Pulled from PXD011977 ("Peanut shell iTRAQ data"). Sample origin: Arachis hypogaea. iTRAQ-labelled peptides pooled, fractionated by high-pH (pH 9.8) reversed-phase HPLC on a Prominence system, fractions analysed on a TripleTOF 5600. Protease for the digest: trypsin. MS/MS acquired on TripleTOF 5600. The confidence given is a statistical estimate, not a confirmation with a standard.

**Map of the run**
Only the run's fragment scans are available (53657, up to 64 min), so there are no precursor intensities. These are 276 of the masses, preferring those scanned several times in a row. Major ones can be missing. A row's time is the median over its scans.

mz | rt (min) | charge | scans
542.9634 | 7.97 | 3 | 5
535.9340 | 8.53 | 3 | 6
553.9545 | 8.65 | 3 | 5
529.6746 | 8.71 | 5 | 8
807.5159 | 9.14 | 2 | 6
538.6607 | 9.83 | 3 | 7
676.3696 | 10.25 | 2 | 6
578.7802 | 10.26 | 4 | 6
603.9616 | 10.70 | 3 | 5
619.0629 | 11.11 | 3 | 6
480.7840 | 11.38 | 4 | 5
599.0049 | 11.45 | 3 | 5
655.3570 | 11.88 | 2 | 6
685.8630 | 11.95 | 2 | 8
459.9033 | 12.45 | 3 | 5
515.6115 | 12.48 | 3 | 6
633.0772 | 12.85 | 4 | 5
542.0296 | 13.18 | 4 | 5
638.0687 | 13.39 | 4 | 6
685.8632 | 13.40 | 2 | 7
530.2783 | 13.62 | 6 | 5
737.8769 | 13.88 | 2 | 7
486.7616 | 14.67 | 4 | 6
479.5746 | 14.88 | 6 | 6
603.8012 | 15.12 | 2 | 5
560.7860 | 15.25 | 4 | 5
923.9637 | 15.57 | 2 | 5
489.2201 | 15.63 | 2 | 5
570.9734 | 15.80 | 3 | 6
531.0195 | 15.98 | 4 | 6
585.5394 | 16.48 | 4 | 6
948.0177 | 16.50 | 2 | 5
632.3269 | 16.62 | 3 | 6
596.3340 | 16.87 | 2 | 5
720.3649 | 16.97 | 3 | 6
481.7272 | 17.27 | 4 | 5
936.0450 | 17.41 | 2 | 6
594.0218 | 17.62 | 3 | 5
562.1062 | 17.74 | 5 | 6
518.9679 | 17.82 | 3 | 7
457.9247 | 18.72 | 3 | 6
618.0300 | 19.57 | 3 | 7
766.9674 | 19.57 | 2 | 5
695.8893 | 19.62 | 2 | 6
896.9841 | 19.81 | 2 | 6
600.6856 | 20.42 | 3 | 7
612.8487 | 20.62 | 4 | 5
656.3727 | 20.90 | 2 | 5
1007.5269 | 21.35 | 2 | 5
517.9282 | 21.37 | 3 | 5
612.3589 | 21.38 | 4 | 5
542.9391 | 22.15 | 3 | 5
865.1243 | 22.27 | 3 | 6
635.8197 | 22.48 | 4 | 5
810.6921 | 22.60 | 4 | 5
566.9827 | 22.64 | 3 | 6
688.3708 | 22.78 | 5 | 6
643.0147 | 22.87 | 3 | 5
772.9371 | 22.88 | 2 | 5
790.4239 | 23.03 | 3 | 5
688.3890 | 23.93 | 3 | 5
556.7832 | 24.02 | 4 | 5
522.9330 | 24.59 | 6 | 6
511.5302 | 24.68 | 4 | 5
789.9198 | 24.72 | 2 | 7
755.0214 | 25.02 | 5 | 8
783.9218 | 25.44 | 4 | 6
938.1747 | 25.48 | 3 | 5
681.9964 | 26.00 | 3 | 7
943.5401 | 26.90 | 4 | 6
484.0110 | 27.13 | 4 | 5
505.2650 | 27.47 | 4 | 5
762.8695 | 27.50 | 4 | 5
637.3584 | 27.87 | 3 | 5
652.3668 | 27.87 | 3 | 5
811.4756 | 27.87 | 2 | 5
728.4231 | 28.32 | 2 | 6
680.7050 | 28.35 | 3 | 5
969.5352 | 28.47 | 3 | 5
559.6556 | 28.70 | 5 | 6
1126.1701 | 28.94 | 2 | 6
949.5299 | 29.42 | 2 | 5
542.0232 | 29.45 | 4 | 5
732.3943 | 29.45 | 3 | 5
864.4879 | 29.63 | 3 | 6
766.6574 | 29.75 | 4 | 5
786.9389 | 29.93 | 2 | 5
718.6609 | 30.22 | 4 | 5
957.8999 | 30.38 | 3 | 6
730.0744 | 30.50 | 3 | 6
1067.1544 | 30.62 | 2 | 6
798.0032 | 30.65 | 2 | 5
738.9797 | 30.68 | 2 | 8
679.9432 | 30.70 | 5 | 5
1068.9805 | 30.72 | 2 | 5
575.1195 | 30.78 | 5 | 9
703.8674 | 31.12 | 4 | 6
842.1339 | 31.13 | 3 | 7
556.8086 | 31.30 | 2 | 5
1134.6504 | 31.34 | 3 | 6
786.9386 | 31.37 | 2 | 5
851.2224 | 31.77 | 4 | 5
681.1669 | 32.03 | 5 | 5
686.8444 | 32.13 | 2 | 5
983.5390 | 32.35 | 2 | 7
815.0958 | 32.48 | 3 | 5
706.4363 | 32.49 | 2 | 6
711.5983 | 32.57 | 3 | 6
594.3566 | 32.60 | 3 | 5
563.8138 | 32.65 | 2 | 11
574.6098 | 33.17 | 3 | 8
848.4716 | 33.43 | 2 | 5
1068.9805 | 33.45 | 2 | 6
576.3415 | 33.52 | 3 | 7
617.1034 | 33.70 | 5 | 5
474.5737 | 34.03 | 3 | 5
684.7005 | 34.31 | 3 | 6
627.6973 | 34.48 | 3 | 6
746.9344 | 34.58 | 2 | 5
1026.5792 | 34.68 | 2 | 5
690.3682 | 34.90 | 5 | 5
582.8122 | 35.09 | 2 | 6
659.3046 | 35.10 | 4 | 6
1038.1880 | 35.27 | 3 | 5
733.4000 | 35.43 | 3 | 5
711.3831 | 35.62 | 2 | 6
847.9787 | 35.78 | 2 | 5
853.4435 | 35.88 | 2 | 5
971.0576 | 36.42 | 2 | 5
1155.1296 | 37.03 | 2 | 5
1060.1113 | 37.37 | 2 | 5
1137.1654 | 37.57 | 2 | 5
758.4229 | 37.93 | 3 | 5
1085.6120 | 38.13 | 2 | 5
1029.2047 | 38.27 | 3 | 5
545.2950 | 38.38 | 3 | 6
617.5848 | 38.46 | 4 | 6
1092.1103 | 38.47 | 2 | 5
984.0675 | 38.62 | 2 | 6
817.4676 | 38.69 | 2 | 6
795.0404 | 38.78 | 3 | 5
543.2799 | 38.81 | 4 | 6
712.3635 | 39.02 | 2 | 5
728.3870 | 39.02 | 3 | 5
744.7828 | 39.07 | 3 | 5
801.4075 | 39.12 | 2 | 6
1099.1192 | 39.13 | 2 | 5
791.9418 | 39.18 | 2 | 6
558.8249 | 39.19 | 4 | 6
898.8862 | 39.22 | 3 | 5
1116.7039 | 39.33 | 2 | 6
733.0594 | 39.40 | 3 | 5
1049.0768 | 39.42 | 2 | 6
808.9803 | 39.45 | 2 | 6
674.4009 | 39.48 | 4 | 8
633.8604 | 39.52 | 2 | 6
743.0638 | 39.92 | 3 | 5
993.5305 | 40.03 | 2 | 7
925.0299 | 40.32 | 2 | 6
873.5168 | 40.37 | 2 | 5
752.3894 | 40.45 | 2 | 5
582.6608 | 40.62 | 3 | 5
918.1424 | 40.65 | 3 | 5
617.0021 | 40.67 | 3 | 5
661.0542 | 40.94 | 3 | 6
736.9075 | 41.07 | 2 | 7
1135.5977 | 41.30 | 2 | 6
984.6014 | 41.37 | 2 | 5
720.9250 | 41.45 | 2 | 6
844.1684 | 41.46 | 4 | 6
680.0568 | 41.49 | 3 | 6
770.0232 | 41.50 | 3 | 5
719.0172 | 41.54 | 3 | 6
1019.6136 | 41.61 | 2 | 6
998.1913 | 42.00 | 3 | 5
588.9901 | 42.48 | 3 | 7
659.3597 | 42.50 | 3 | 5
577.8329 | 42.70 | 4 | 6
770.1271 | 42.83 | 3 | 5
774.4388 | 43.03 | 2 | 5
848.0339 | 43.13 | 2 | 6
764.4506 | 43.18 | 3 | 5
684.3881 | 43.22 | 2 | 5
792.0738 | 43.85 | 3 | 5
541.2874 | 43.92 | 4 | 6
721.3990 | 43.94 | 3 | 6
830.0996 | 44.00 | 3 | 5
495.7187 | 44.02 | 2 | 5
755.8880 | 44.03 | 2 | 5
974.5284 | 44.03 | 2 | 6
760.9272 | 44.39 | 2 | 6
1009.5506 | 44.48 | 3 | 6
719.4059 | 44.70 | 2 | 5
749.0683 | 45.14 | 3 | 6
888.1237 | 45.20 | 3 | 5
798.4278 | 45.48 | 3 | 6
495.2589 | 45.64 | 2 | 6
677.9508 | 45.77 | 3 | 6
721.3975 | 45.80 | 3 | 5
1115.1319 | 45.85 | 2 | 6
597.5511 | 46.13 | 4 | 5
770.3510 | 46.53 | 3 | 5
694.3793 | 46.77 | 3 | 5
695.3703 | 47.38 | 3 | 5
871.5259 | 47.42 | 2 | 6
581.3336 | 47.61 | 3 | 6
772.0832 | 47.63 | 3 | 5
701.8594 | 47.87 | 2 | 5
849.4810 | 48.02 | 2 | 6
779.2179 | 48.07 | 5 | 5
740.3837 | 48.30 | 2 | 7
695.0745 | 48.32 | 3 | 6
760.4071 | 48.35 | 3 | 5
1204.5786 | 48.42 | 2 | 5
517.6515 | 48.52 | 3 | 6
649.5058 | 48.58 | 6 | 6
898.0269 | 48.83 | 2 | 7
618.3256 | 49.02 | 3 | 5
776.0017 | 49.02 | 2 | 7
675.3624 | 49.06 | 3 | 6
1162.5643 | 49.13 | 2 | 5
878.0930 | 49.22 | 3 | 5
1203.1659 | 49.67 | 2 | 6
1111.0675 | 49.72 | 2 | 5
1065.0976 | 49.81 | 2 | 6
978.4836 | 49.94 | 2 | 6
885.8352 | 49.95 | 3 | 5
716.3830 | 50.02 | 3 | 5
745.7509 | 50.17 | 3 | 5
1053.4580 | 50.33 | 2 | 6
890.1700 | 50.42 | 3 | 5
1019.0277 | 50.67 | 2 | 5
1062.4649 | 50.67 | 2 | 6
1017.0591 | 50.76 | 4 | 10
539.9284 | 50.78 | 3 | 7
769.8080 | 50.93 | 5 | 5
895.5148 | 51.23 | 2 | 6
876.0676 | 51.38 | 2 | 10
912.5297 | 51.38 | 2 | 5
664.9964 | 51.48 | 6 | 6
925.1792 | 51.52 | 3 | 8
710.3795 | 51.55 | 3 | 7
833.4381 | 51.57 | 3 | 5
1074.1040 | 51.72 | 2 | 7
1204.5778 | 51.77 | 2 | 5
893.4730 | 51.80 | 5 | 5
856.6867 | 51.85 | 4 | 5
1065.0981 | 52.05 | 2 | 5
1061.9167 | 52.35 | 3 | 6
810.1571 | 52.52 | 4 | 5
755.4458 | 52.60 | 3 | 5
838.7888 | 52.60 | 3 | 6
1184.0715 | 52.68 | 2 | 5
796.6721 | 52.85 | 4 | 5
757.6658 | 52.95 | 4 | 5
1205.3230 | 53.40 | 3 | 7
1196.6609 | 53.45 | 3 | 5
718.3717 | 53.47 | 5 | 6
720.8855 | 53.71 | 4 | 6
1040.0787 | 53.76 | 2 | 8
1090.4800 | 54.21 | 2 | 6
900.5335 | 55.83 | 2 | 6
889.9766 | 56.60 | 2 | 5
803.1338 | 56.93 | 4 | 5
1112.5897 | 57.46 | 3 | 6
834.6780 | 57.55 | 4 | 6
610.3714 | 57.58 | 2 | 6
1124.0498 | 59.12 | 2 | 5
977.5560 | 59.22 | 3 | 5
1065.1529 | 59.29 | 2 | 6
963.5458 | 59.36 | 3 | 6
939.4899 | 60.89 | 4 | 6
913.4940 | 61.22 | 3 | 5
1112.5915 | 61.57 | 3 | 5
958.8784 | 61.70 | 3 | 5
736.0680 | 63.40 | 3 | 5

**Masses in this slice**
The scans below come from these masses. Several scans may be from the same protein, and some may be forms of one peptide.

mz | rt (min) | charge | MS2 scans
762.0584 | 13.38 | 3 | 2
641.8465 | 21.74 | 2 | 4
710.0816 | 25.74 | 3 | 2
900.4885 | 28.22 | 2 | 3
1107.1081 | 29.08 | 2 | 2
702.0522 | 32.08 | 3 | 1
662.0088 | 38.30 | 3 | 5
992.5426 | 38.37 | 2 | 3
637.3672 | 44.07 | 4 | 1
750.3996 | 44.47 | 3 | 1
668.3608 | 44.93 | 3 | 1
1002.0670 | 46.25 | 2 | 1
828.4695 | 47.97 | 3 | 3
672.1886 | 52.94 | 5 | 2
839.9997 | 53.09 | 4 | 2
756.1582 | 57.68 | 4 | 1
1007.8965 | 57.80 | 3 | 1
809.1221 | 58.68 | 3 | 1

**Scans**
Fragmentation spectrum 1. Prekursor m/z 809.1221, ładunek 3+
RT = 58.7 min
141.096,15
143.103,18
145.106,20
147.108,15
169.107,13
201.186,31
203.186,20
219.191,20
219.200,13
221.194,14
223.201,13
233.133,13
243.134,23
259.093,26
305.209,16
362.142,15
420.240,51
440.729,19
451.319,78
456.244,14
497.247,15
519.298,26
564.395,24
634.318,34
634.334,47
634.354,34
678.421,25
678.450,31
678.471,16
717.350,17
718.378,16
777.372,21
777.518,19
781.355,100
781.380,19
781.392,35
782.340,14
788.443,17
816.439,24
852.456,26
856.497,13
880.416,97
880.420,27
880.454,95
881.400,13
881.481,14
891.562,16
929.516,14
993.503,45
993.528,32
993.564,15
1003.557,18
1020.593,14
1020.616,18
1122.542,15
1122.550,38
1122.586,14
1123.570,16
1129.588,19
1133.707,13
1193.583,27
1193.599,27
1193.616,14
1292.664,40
Top hit: (+304.21)-DVDM(+15.99)VIEAVIENVNLK(+304.21) (prob. 99%)
Peaks accounted for: 420.240 = b1, 451.319 = y1, 456.244 = int VIEN, 519.298 = b2, 564.395 = y2, 634.334 = b3, 678.450 = y3, 777.518 = y4, 781.380 = b4, 816.439 = b5-CH4SO, 880.454 = b5, 891.562 = y5, 993.528 = b6, 1003.557 = y15++, 1020.593 = y6, 1122.550 = b7, 1193.599 = b8, 1292.664 = b9

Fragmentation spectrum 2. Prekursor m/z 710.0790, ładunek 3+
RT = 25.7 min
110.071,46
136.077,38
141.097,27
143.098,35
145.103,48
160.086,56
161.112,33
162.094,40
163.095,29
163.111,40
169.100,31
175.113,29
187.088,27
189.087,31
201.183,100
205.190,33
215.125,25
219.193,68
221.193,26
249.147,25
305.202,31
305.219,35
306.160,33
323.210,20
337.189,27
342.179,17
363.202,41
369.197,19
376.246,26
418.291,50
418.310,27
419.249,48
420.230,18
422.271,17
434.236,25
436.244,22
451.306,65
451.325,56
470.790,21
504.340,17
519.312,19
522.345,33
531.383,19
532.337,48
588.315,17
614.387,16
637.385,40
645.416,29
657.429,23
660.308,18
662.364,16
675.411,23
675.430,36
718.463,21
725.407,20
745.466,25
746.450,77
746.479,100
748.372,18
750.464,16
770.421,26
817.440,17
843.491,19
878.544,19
Top hit: (+304.21)-LLSGAPPPAAAGALDAK(+304.21) (prob. 90%)
Peaks accounted for: 418.291 = b1, 451.325 = y1, 531.383 = b2, 637.385 = y3, 657.429 = b4-H2O, 675.430 = b4, 746.479 = b5, 750.464 = y4

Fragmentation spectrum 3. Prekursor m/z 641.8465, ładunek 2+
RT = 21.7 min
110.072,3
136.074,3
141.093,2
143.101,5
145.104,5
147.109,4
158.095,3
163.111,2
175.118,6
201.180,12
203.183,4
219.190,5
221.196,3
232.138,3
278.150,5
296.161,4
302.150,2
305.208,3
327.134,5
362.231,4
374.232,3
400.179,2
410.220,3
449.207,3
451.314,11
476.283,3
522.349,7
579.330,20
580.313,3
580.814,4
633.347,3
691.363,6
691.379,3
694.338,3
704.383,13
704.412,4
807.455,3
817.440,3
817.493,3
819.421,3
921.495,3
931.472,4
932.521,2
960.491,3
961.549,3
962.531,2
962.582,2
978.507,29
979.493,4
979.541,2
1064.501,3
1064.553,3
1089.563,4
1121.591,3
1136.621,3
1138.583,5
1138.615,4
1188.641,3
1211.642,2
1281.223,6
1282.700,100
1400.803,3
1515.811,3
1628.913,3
Top hit: (+304.21)-GNLDIFSGR (prob. 99%)
Peaks accounted for: 158.095 = y1-NH3, 175.118 = y1, 232.138 = y2, 302.150 = y3-NH3, 305.208 = whole tag, 362.231 = b1, 449.207 = y4-NH3, 476.283 = b2, 579.330 = y5, 633.347 = parent-NH3++, 694.338 = y6, 704.383 = b4, 921.495 = y8, 1282.700 = parent

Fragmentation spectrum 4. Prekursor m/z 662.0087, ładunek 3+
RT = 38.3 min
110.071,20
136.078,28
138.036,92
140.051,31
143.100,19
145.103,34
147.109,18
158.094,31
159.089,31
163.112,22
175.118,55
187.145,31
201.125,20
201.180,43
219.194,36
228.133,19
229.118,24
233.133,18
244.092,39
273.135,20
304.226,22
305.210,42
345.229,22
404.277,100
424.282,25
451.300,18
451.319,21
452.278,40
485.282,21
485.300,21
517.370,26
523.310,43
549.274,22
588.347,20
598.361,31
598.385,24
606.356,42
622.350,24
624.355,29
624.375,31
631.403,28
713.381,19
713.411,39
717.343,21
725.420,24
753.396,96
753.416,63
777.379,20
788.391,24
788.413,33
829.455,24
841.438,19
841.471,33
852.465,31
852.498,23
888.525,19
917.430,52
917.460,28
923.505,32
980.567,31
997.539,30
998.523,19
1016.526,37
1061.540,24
Top hit: (+304.21)-FATEVAGVQDLGM(+15.99)LGR (prob. 99%)
Peaks accounted for: 158.094 = y1-NH3, 175.118 = y1, 228.133 = int VAG, 305.210 = whole tag, 345.229 = y3, 424.282 = a1, 452.278 = b1, 485.282 = y5-CH4SO, 523.310 = b2, 549.274 = y5, 598.361 = y6-CH4SO, 606.356 = b3-H2O, 624.375 = b3, 753.416 = b4, 777.379 = y7, 852.465 = b5, 923.505 = b6, 997.539 = y10-CH4SO, 1061.540 = y10

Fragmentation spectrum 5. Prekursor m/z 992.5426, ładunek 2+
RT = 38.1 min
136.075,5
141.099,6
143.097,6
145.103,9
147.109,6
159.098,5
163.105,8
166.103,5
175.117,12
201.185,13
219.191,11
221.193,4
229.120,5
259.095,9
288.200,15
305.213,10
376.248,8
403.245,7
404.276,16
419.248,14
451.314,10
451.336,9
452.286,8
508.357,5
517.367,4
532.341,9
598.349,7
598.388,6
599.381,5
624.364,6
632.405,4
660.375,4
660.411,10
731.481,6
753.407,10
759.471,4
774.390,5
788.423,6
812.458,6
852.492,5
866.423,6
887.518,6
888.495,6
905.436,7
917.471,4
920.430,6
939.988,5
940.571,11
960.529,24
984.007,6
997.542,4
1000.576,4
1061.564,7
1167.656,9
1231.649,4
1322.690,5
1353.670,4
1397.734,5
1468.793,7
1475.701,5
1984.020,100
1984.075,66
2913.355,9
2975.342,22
The same neutral mass as scan 4, in a different charge state and at about the same time. The peaks in common include scan 4's b1, b3, b4 and y1.
Top hit: (+304.21)-FATEVAGVQDLGM(+15.99)LGR (prob. 90%)
Peaks accounted for: 175.117 = y1, 305.213 = whole tag, 452.286 = b1, 624.364 = b3, 753.407 = b4, 852.492 = b5, 905.436 = y8, 960.529 = parent-CH4SO++, 984.007 = parent-NH3++, 997.542 = y10-CH4SO, 1231.649 = y12, 1322.690 = b10, 1397.734 = y14-CH4SO

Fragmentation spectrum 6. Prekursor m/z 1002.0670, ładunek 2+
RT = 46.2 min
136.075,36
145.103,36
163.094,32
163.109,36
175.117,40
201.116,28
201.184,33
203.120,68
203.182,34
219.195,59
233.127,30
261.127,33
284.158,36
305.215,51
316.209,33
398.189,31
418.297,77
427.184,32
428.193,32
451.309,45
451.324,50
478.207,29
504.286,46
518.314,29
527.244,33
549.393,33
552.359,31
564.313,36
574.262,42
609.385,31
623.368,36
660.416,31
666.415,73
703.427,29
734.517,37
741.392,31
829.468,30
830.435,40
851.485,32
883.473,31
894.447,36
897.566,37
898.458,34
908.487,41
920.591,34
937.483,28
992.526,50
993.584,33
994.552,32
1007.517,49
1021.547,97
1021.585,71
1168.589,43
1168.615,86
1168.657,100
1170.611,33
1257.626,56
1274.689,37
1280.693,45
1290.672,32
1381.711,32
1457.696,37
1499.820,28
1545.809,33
Top hit: (+304.21)-IQEAHLIFQDLSER (prob. 90%)
Peaks accounted for: 175.117 = y1, 305.215 = whole tag, 418.297 = b1, 504.286 = y4, 741.392 = b10-H2O++, 894.447 = y7, 1007.517 = y8, 1499.820 = b10

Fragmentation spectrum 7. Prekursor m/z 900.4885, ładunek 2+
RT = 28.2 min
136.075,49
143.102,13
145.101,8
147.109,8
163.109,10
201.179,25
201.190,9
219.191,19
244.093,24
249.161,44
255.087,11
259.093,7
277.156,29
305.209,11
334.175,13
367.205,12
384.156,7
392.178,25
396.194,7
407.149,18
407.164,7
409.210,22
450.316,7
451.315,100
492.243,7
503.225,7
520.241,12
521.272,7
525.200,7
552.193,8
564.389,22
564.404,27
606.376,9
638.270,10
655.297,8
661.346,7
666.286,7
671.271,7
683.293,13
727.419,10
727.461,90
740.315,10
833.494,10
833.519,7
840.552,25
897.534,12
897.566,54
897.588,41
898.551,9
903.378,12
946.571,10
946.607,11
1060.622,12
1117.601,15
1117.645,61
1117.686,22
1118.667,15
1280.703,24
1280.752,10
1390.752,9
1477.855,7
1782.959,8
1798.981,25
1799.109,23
Top hit: LYDQYGYGIYIK(+304.21) (prob. 99%)
Peaks accounted for: 136.075 = imm Y, 244.093 = int DQ, 249.161 = a2, 277.156 = b2, 305.209 = whole tag, 334.175 = int YGI, 392.178 = b3, 451.315 = y1, 492.243 = a4, 520.241 = b4, 564.404 = y2, 666.286 = b5-NH3, 683.293 = b5, 727.461 = y3, 740.315 = b6, 840.552 = y4, 897.566 = y5, 903.378 = b7, 1060.622 = y6, 1117.645 = y7, 1280.703 = y8

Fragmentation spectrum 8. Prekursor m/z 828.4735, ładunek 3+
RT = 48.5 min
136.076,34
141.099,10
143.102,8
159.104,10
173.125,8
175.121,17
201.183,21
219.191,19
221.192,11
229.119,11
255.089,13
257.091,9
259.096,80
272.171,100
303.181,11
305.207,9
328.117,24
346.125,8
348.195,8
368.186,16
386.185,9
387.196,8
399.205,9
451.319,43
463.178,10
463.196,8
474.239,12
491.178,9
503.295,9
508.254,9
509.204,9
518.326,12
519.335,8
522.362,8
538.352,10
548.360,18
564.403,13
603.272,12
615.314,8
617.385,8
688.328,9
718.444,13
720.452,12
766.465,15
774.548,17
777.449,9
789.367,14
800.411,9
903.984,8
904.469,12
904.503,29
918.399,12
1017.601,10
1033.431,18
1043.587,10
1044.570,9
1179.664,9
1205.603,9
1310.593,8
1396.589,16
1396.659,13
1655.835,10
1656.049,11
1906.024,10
Top hit: (+304.21)-VNQIGTVTESIQAALDSK(+304.21) via the M+1 peak (prob. 35%); alternatively (+304.21)-VNQ(+0.98)IGTVTESIQAALDSK(+304.21) (prob. 10%)
Deamidation and a 13C precursor both add about 1 Da.
Fragments explained for the leading candidate: 451.319 = y1, 518.326 = b2, 538.352 = y2, 766.465 = y4

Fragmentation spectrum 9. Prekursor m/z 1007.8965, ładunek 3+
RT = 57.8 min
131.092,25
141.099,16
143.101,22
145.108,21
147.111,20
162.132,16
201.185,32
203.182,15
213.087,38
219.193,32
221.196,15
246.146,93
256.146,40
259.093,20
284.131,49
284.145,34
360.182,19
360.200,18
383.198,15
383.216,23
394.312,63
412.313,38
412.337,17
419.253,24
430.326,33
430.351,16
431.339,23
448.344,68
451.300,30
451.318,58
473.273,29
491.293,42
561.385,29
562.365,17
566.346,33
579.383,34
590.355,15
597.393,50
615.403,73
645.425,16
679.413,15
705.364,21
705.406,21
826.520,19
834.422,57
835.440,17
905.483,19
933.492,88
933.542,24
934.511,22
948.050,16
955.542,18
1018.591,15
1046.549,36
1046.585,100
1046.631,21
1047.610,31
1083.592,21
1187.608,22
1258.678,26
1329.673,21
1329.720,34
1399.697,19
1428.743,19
Top hit: (+304.21)-WVDEVIPDAPWVINQEFLDK(+304.21) (prob. 99%)
Peaks accounted for: 451.318 = y1, 491.293 = b1, 562.365 = a2, 566.346 = y2, 590.355 = b2, 705.406 = y9++, 834.422 = b4, 933.492 = b5, 955.542 = y5, 1018.591 = a6, 1046.585 = b6, 1083.592 = y6, 1258.678 = b8, 1329.720 = b9

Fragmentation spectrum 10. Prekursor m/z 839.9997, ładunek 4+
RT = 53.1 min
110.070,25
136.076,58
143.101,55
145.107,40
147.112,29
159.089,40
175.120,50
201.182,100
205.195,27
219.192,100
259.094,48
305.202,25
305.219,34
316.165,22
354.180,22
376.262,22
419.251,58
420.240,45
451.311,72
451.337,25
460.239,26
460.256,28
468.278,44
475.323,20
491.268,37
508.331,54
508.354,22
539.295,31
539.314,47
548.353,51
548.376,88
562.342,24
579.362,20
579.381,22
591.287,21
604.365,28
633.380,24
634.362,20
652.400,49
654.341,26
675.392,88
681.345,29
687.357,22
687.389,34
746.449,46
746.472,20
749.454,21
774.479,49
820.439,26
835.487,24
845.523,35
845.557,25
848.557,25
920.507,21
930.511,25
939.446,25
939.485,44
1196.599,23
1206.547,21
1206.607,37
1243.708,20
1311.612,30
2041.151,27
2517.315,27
Top hit: (+304.21)-DALAVVAEVAHK(+304.21)VEPEEIVGIAGK(+304.21) (prob. 90%)
Peaks accounted for: 110.070 = imm H, 420.240 = b1, 451.311 = y1, 491.268 = b2, 508.331 = y2, 562.342 = y3-NH3, 579.381 = y3, 604.365 = b3, 675.392 = b4, 774.479 = b5, 835.487 = parent-H2O++++, 848.557 = y6, 1243.708 = b10, 2041.151 = b14

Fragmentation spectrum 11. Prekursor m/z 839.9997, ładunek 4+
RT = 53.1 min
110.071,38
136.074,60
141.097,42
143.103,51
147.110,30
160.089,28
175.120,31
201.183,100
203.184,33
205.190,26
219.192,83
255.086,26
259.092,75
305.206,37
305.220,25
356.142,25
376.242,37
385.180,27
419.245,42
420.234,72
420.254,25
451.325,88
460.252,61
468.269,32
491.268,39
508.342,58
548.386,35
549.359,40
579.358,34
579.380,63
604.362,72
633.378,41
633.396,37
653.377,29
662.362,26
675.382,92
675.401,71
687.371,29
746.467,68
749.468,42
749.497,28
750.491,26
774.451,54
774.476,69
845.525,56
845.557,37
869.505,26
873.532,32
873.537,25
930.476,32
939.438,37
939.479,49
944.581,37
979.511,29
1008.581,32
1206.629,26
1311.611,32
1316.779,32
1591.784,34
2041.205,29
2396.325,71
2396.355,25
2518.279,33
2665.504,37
The same precursor as scan 10 and at about the same time. The peaks in common include scan 10's b1, b2, b3, b4, b5, y2 and y3.
Top hit: (+304.21)-DALAVVAEVAHK(+304.21)VEPEEIVGIAGK(+304.21) (prob. 99%)
Peaks accounted for: 110.071 = imm H, 420.234 = b1, 451.325 = y1, 491.268 = b2, 508.342 = y2, 579.380 = y3, 604.362 = b3, 675.401 = b4, 774.476 = b5, 873.537 = b6, 944.581 = b7, 1316.779 = y10, 2041.205 = b14, 2396.325 = b17, 2396.355 = y17-NH3, 2665.504 = b20

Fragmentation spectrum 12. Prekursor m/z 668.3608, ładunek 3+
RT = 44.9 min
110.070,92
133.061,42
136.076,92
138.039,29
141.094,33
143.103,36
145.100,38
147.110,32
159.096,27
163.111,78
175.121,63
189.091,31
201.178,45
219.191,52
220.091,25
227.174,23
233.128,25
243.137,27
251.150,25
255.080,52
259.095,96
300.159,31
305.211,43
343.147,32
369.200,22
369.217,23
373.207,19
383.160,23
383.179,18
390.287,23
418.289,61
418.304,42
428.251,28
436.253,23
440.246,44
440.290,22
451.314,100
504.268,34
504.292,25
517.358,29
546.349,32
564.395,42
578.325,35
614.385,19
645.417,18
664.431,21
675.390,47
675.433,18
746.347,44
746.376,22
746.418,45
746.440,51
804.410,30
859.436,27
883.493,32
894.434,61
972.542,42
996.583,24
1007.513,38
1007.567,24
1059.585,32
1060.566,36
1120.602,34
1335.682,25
The same neutral mass as scan 6, at another charge. Shared peaks include that scan's b1, y1, y7 and y8.
Top hit: (+304.21)-IQEAHLIFQDLSER (prob. 99%)
Peaks accounted for: 110.070 = imm H, 175.121 = y1, 305.211 = whole tag, 418.304 = b1, 504.268 = y4, 546.349 = b2, 675.390 = b3, 746.440 = b4, 883.493 = b5, 894.434 = y7, 996.583 = b6, 1007.513 = y8, 1120.602 = y9

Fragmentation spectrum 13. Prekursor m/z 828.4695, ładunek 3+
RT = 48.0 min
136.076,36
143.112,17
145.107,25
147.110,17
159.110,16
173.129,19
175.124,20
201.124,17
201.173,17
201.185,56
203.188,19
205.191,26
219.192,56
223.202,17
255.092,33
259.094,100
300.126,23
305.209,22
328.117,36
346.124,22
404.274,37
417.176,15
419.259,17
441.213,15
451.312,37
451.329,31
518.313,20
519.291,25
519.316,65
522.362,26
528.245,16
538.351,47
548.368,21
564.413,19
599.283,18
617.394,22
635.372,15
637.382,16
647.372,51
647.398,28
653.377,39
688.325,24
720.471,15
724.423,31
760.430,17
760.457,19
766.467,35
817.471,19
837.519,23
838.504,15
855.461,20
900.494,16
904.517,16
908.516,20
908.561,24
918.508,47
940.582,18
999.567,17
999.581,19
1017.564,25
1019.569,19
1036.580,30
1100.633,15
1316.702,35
Top hit: (+304.21)-VN(+0.98)QIGTVTESIQAALDSK(+304.21) (prob. 95%)
Peaks accounted for: 404.274 = b1, 419.259 = y5++, 451.312 = y1, 519.316 = b2, 538.351 = y2, 635.372 = y3-H2O, 647.372 = b3, 653.377 = y3, 760.457 = b4, 766.467 = y4, 817.471 = b5, 900.494 = b6-H2O, 918.508 = b6, 999.581 = b7-H2O, 1019.569 = y7-NH3, 1036.580 = y7, 1100.633 = b8-H2O, 1316.702 = b10-H2O

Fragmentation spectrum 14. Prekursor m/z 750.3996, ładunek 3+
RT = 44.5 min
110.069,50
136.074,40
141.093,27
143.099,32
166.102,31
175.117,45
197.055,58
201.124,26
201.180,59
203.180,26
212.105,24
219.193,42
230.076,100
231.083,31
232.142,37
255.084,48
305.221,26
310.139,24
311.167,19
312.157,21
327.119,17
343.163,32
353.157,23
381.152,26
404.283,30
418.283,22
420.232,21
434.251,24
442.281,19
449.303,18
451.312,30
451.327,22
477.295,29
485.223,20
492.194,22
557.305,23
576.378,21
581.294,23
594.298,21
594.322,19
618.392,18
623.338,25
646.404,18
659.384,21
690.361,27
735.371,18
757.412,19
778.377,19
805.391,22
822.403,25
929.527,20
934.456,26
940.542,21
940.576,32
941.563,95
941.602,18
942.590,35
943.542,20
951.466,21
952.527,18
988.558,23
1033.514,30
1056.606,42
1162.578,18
Top hit: (+304.21)-SSDLDQLSGLTALSPLDGR (prob. 75%)
Peaks accounted for: 175.117 = y1, 232.142 = y2, 557.305 = y5, 594.298 = b3, 757.412 = y7, 822.403 = b5

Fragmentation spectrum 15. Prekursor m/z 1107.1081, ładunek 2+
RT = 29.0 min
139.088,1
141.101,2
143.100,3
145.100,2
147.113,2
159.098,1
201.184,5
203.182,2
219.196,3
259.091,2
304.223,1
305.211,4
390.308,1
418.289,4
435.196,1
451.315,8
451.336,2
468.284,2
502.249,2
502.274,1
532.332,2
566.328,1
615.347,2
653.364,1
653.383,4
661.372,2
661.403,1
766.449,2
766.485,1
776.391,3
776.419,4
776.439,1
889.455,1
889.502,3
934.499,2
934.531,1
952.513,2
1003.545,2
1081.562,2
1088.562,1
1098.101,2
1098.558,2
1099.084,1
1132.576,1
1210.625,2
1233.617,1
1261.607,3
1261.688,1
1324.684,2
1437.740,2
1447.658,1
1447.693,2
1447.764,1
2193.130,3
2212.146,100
Top hit: (+304.21)-LNEDINEEWISDK(+304.21) (prob. 99%)
Peaks accounted for: 305.211 = whole tag, 390.308 = a1, 418.289 = b1, 451.315 = y1, 532.332 = b2, 653.383 = y3, 661.372 = b3, 766.449 = y4, 776.419 = b4, 889.502 = b5, 934.531 = y5-H2O, 1003.545 = b6, 1081.562 = y6, 1098.558 = parent-NH3++, 1132.576 = b7, 1210.625 = y7, 1233.617 = a8, 1261.607 = b8, 1324.684 = y8, 1437.740 = y9, 1447.693 = b9

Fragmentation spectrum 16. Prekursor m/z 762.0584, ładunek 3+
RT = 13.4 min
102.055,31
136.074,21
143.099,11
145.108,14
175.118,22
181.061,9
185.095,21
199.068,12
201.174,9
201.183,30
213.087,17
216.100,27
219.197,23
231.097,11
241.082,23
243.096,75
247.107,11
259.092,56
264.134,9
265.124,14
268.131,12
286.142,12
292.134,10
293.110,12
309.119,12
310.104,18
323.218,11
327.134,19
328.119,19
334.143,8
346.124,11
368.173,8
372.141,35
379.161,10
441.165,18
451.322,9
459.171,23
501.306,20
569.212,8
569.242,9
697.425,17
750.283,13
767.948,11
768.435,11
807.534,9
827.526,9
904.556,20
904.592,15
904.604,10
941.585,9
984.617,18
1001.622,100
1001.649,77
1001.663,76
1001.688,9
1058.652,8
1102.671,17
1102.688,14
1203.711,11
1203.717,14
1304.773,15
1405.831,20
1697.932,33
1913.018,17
Top hit: (+42.01)-AEESQYETTTTPPSLK(+304.21)R (prob. 99%)
Peaks accounted for: 102.055 = imm E, 136.074 = imm Y, 175.118 = y1, 243.096 = b2, 346.124 = int EES, 372.141 = b3, 379.161 = int SQY, 441.165 = b4-H2O, 459.171 = b4, 569.212 = b5-H2O, 750.283 = b6, 767.948 = y11++, 807.534 = y4, 827.526 = int PPSLK(+304.21), 904.592 = y5, 984.617 = y6-NH3, 1001.649 = y6, 1102.688 = y7, 1203.717 = y8, 1304.773 = y9, 1405.831 = y10, 1697.932 = y12, 1913.018 = y14

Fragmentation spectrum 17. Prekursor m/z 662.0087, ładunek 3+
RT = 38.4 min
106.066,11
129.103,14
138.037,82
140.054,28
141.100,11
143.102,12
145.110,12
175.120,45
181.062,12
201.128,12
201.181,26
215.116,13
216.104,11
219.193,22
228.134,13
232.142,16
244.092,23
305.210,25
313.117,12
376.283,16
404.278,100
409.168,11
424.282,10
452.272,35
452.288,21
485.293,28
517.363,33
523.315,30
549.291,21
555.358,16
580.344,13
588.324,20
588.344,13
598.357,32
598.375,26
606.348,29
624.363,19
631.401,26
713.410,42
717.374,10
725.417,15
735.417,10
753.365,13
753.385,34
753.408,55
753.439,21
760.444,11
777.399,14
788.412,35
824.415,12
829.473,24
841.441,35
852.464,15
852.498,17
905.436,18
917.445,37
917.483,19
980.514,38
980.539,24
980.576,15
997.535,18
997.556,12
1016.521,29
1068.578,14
The same precursor as scan 4 and at about the same time. Shared peaks include scan 4's b1, b2, b3, b4, b5 and y1.
Top hit: (+304.21)-FATEVAGVQDLGM(+15.99)LGR (prob. 99%)
Peaks accounted for: 175.120 = y1, 215.116 = y2-NH3, 228.134 = int VAG, 232.142 = y2, 424.282 = a1, 452.288 = b1, 523.315 = b2, 549.291 = y5, 606.348 = b3-H2O, 624.363 = b3, 725.417 = a4, 753.408 = b4, 777.399 = y7, 852.464 = b5, 905.436 = y8, 980.539 = b7, 1068.578 = y11-CH4SO

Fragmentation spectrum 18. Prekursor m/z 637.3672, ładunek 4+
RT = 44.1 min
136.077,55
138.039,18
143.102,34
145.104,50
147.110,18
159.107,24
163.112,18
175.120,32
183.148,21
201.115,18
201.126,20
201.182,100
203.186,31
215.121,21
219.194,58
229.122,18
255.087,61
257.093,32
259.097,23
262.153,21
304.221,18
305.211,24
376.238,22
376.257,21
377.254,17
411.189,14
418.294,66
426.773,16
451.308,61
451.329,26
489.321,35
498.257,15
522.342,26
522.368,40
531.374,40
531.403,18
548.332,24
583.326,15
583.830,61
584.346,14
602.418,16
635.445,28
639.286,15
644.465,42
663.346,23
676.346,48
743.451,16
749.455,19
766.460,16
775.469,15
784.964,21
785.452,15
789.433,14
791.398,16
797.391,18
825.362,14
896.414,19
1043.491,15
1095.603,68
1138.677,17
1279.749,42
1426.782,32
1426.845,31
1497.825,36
Top hit: (+304.21)-K(+304.21)DQDAIFAAIETIAK(+304.21) (prob. 90%)
Peaks accounted for: 305.211 = whole tag, 426.773 = b2++, 583.830 = b5++, 635.445 = y3, 784.964 = b9++, 1279.749 = b6, 1497.825 = b8

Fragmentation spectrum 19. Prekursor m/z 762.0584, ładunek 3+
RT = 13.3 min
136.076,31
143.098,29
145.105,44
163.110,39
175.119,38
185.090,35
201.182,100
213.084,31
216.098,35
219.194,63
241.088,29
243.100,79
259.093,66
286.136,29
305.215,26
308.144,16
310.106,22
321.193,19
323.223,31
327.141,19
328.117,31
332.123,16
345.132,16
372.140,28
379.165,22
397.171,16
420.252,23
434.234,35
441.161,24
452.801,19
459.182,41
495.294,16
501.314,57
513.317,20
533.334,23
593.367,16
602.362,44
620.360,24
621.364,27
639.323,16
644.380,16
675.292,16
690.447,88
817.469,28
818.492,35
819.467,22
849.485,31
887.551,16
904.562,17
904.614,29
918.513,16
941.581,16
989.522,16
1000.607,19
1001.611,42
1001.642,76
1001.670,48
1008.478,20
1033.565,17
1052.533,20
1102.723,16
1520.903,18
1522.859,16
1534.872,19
Same precursor as scan 16 and at about the same time. Shared peaks include scan 16's b2, b3, y1 and y6.
Top hit: (+42.01)-AEESQYETTTTPPSLK(+304.21)R (prob. 99%)
Peaks accounted for: 136.076 = imm Y, 175.119 = y1, 243.100 = b2, 305.215 = whole tag, 372.140 = b3, 441.161 = b4-H2O, 452.801 = y5++, 501.314 = y6++, 593.367 = y8-H2O++, 602.362 = y8++, 644.380 = y9-NH3++, 849.485 = y12++, 887.551 = y5-NH3, 1001.642 = y6, 1534.872 = y11

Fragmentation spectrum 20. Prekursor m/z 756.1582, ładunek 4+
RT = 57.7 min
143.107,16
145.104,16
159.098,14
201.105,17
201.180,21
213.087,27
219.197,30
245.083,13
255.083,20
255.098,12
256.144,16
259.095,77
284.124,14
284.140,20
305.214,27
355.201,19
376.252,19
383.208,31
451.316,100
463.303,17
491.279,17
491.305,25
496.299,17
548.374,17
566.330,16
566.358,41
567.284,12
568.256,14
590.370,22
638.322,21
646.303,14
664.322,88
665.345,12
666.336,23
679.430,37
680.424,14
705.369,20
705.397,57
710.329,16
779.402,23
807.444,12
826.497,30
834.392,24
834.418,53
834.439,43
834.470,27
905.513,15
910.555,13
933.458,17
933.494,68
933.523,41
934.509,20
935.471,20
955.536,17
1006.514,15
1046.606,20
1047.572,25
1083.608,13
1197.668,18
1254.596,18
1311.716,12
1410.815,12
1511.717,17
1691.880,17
The same neutral mass as scan 9, in a different charge state and at about the same time. The peaks in common include scan 9's b4, b5, y1, y5 and y6.
Top hit: (+304.21)-WVDEVIPDAPWVINQEFLDK(+304.21) (prob. 90%)
Peaks accounted for: 284.124 = int PDA, 305.214 = whole tag, 383.208 = int PWV, 451.316 = y1, 463.303 = a1, 590.370 = b2, 679.430 = y3, 705.397 = b3, 826.497 = y4, 834.439 = b4, 933.494 = b5, 955.536 = y5, 1083.608 = y6

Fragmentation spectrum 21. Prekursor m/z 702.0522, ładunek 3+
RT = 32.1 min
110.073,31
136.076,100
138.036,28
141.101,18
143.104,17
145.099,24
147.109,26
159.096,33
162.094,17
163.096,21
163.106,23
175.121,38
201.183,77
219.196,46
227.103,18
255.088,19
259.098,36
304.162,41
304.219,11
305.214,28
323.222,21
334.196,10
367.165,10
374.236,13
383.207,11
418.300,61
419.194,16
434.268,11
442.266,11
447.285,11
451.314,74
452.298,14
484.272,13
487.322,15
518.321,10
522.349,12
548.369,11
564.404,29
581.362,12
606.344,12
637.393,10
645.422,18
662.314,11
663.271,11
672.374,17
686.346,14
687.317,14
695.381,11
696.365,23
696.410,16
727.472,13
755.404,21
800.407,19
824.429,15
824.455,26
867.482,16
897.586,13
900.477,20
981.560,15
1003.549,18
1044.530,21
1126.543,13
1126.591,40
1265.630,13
Against scan 7, this peptide measures about 304.17 Da heavier. Shared peaks include scan 7's y1, y2, y3 and y5.
Top hit: (+304.21)-LYDQYGYGIYIK(+304.21) (prob. 99%)
Peaks accounted for: 136.076 = imm Y, 305.214 = whole tag, 418.300 = b1, 451.314 = y1, 564.404 = y2, 581.362 = b2, 727.472 = y3, 824.455 = b4, 897.586 = y5, 1044.530 = b6

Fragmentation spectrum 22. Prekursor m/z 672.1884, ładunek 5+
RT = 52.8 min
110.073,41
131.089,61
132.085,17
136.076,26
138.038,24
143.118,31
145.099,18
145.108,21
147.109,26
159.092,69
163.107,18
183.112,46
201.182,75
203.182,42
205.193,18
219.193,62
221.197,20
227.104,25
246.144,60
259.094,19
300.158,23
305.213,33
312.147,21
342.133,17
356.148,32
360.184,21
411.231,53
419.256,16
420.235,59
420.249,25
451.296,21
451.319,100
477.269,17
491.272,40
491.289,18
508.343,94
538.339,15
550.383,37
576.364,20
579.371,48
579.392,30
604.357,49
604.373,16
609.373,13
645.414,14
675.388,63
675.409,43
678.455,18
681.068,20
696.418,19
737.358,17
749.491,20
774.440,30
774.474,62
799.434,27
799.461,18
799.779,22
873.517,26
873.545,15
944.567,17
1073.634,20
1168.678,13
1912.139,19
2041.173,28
Same neutral mass as scan 10, in a different charge state and at about the same time. Shared peaks include that scan's b2, b3, b4, b5, b14, y1, y2 and y3.
Top hit: (+304.21)-DALAVVAEVAHK(+304.21)VEPEEIVGIAGK(+304.21) (prob. 99%)
Peaks accounted for: 110.073 = imm H, 305.213 = whole tag, 420.235 = b1, 451.319 = y1, 491.272 = b2, 508.343 = y2, 576.364 = a3, 579.371 = y3, 604.357 = b3, 675.388 = b4, 681.068 = b14+++, 749.491 = y5, 774.474 = b5, 799.461 = b17+++, 873.545 = b6, 944.567 = b7, 1073.634 = b8, 1912.139 = b13, 2041.173 = b14

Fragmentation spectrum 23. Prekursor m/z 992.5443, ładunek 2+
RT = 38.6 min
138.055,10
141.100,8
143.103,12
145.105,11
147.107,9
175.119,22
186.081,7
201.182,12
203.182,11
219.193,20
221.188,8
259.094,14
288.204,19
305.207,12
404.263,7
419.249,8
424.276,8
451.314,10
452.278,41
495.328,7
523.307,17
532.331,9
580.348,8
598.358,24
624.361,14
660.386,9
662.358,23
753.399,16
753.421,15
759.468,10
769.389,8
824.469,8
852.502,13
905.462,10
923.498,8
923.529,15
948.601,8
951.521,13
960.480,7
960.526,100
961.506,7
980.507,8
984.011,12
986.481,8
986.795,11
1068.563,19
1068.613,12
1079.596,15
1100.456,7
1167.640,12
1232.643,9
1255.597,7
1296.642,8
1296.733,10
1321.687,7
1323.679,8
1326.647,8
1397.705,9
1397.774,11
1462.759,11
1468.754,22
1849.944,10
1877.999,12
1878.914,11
The same precursor as scan 5. The peaks in common include that scan's b1, b3, b4 and y1.
Top hit: (+304.21)-FATEVAGVQDLGM(+15.99)LGR (prob. 90%)
Peaks accounted for: 175.119 = y1, 424.276 = a1, 452.278 = b1, 495.328 = a2, 523.307 = b2, 624.361 = b3, 662.358 = y6, 753.399 = b4, 905.462 = y8, 923.529 = b6, 960.526 = parent-CH4SO++, 984.011 = parent-NH3++, 1079.596 = b8, 1167.640 = y12-CH4SO

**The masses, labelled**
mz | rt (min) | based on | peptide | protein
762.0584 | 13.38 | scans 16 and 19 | (+42.01)-AEESQYETTTTPPSLK(+304.21)R | Major facilitator superfamily (MFS) profile domain-containing protein (A0A445CXA7)
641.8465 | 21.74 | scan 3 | (+304.21)-GNLDIFSGR | PLAT domain-containing protein (A0A445B8Z9)
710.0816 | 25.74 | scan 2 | (+304.21)-LLSGAPPPAAAGALDAK(+304.21) | Major facilitator superfamily (MFS) profile domain-containing protein (A0A445CXA7)
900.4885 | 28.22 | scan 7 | LYDQYGYGIYIK(+304.21) | PLAT domain-containing protein (A0A445B8Z9)
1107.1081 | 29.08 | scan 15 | (+304.21)-LNEDINEEWISDK(+304.21) | NADH dehydrogenase [ubiquinone] iron-sulfur protein 1, mitochondrial (A0A444ZVU5)
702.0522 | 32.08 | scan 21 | (+304.21)-LYDQYGYGIYIK(+304.21) | PLAT domain-containing protein (A0A445B8Z9)
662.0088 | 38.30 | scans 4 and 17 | (+304.21)-FATEVAGVQDLGM(+15.99)LGR | NADH dehydrogenase [ubiquinone] iron-sulfur protein 1, mitochondrial (A0A444ZVU5)
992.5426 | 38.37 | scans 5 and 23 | (+304.21)-FATEVAGVQDLGM(+15.99)LGR | NADH dehydrogenase [ubiquinone] iron-sulfur protein 1, mitochondrial (A0A444ZVU5)
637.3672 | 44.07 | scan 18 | (+304.21)-K(+304.21)DQDAIFAAIETIAK(+304.21) | NADH dehydrogenase [ubiquinone] iron-sulfur protein 1, mitochondrial (A0A444ZVU5)
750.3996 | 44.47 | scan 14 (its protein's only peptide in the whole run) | (+304.21)-SSDLDQLSGLTALSPLDGR (uncertain) | Adenylosuccinate lyase (A0A444Y1C4), if the peptide is right (rests on one peptide)
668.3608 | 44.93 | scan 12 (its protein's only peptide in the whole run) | (+304.21)-IQEAHLIFQDLSER | Coatomer subunit epsilon (A0A444WP95) (rests on one peptide)
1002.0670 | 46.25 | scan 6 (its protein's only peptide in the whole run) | (+304.21)-IQEAHLIFQDLSER | Coatomer subunit epsilon (A0A444WP95) (rests on one peptide)
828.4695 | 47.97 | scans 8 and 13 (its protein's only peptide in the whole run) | (+304.21)-VN(+0.98)QIGTVTESIQAALDSK(+304.21) | phosphopyruvate hydratase (A0A444X7E6) (rests on one peptide)
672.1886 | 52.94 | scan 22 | (+304.21)-DALAVVAEVAHK(+304.21)VEPEEIVGIAGK(+304.21) | NADH dehydrogenase [ubiquinone] iron-sulfur protein 1, mitochondrial (A0A444ZVU5)
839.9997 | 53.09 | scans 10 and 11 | (+304.21)-DALAVVAEVAHK(+304.21)VEPEEIVGIAGK(+304.21) | NADH dehydrogenase [ubiquinone] iron-sulfur protein 1, mitochondrial (A0A444ZVU5)
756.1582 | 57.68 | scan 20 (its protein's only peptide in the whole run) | (+304.21)-WVDEVIPDAPWVINQEFLDK(+304.21) | choline-phosphate cytidylyltransferase (A0A444ZBD7) (rests on one peptide)
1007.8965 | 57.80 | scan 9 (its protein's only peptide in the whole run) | (+304.21)-WVDEVIPDAPWVINQEFLDK(+304.21) | choline-phosphate cytidylyltransferase (A0A444ZBD7) (rests on one peptide)
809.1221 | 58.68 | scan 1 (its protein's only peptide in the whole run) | (+304.21)-DVDM(+15.99)VIEAVIENVNLK(+304.21) | Uncharacterized protein (A0A445D2J9) (rests on one peptide)

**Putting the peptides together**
- Scans 2, 16 and 19: 2 peptides of Major facilitator superfamily (MFS) profile domain-containing protein (Ahy_A06g030758, A0A445CXA7). These scans cover residues 2-18 and 68-84 of its 1181 residues.
- Scans 3, 7 and 21: 2 peptides of PLAT domain-containing protein (Ahy_A10g050261, A0A445B8Z9). These scans cover residues 66-77 and 96-104 of its 204 residues.
- Scans 4, 5, 10, 11, 15, 17, 18, 22 and 23: 4 peptides of NADH dehydrogenase [ubiquinone] iron-sulfur protein 1, mitochondrial (Ahy_B03g062966, A0A444ZVU5). These scans cover residues 139-154, 231-243, 275-298 and 436-450 of its 656 residues.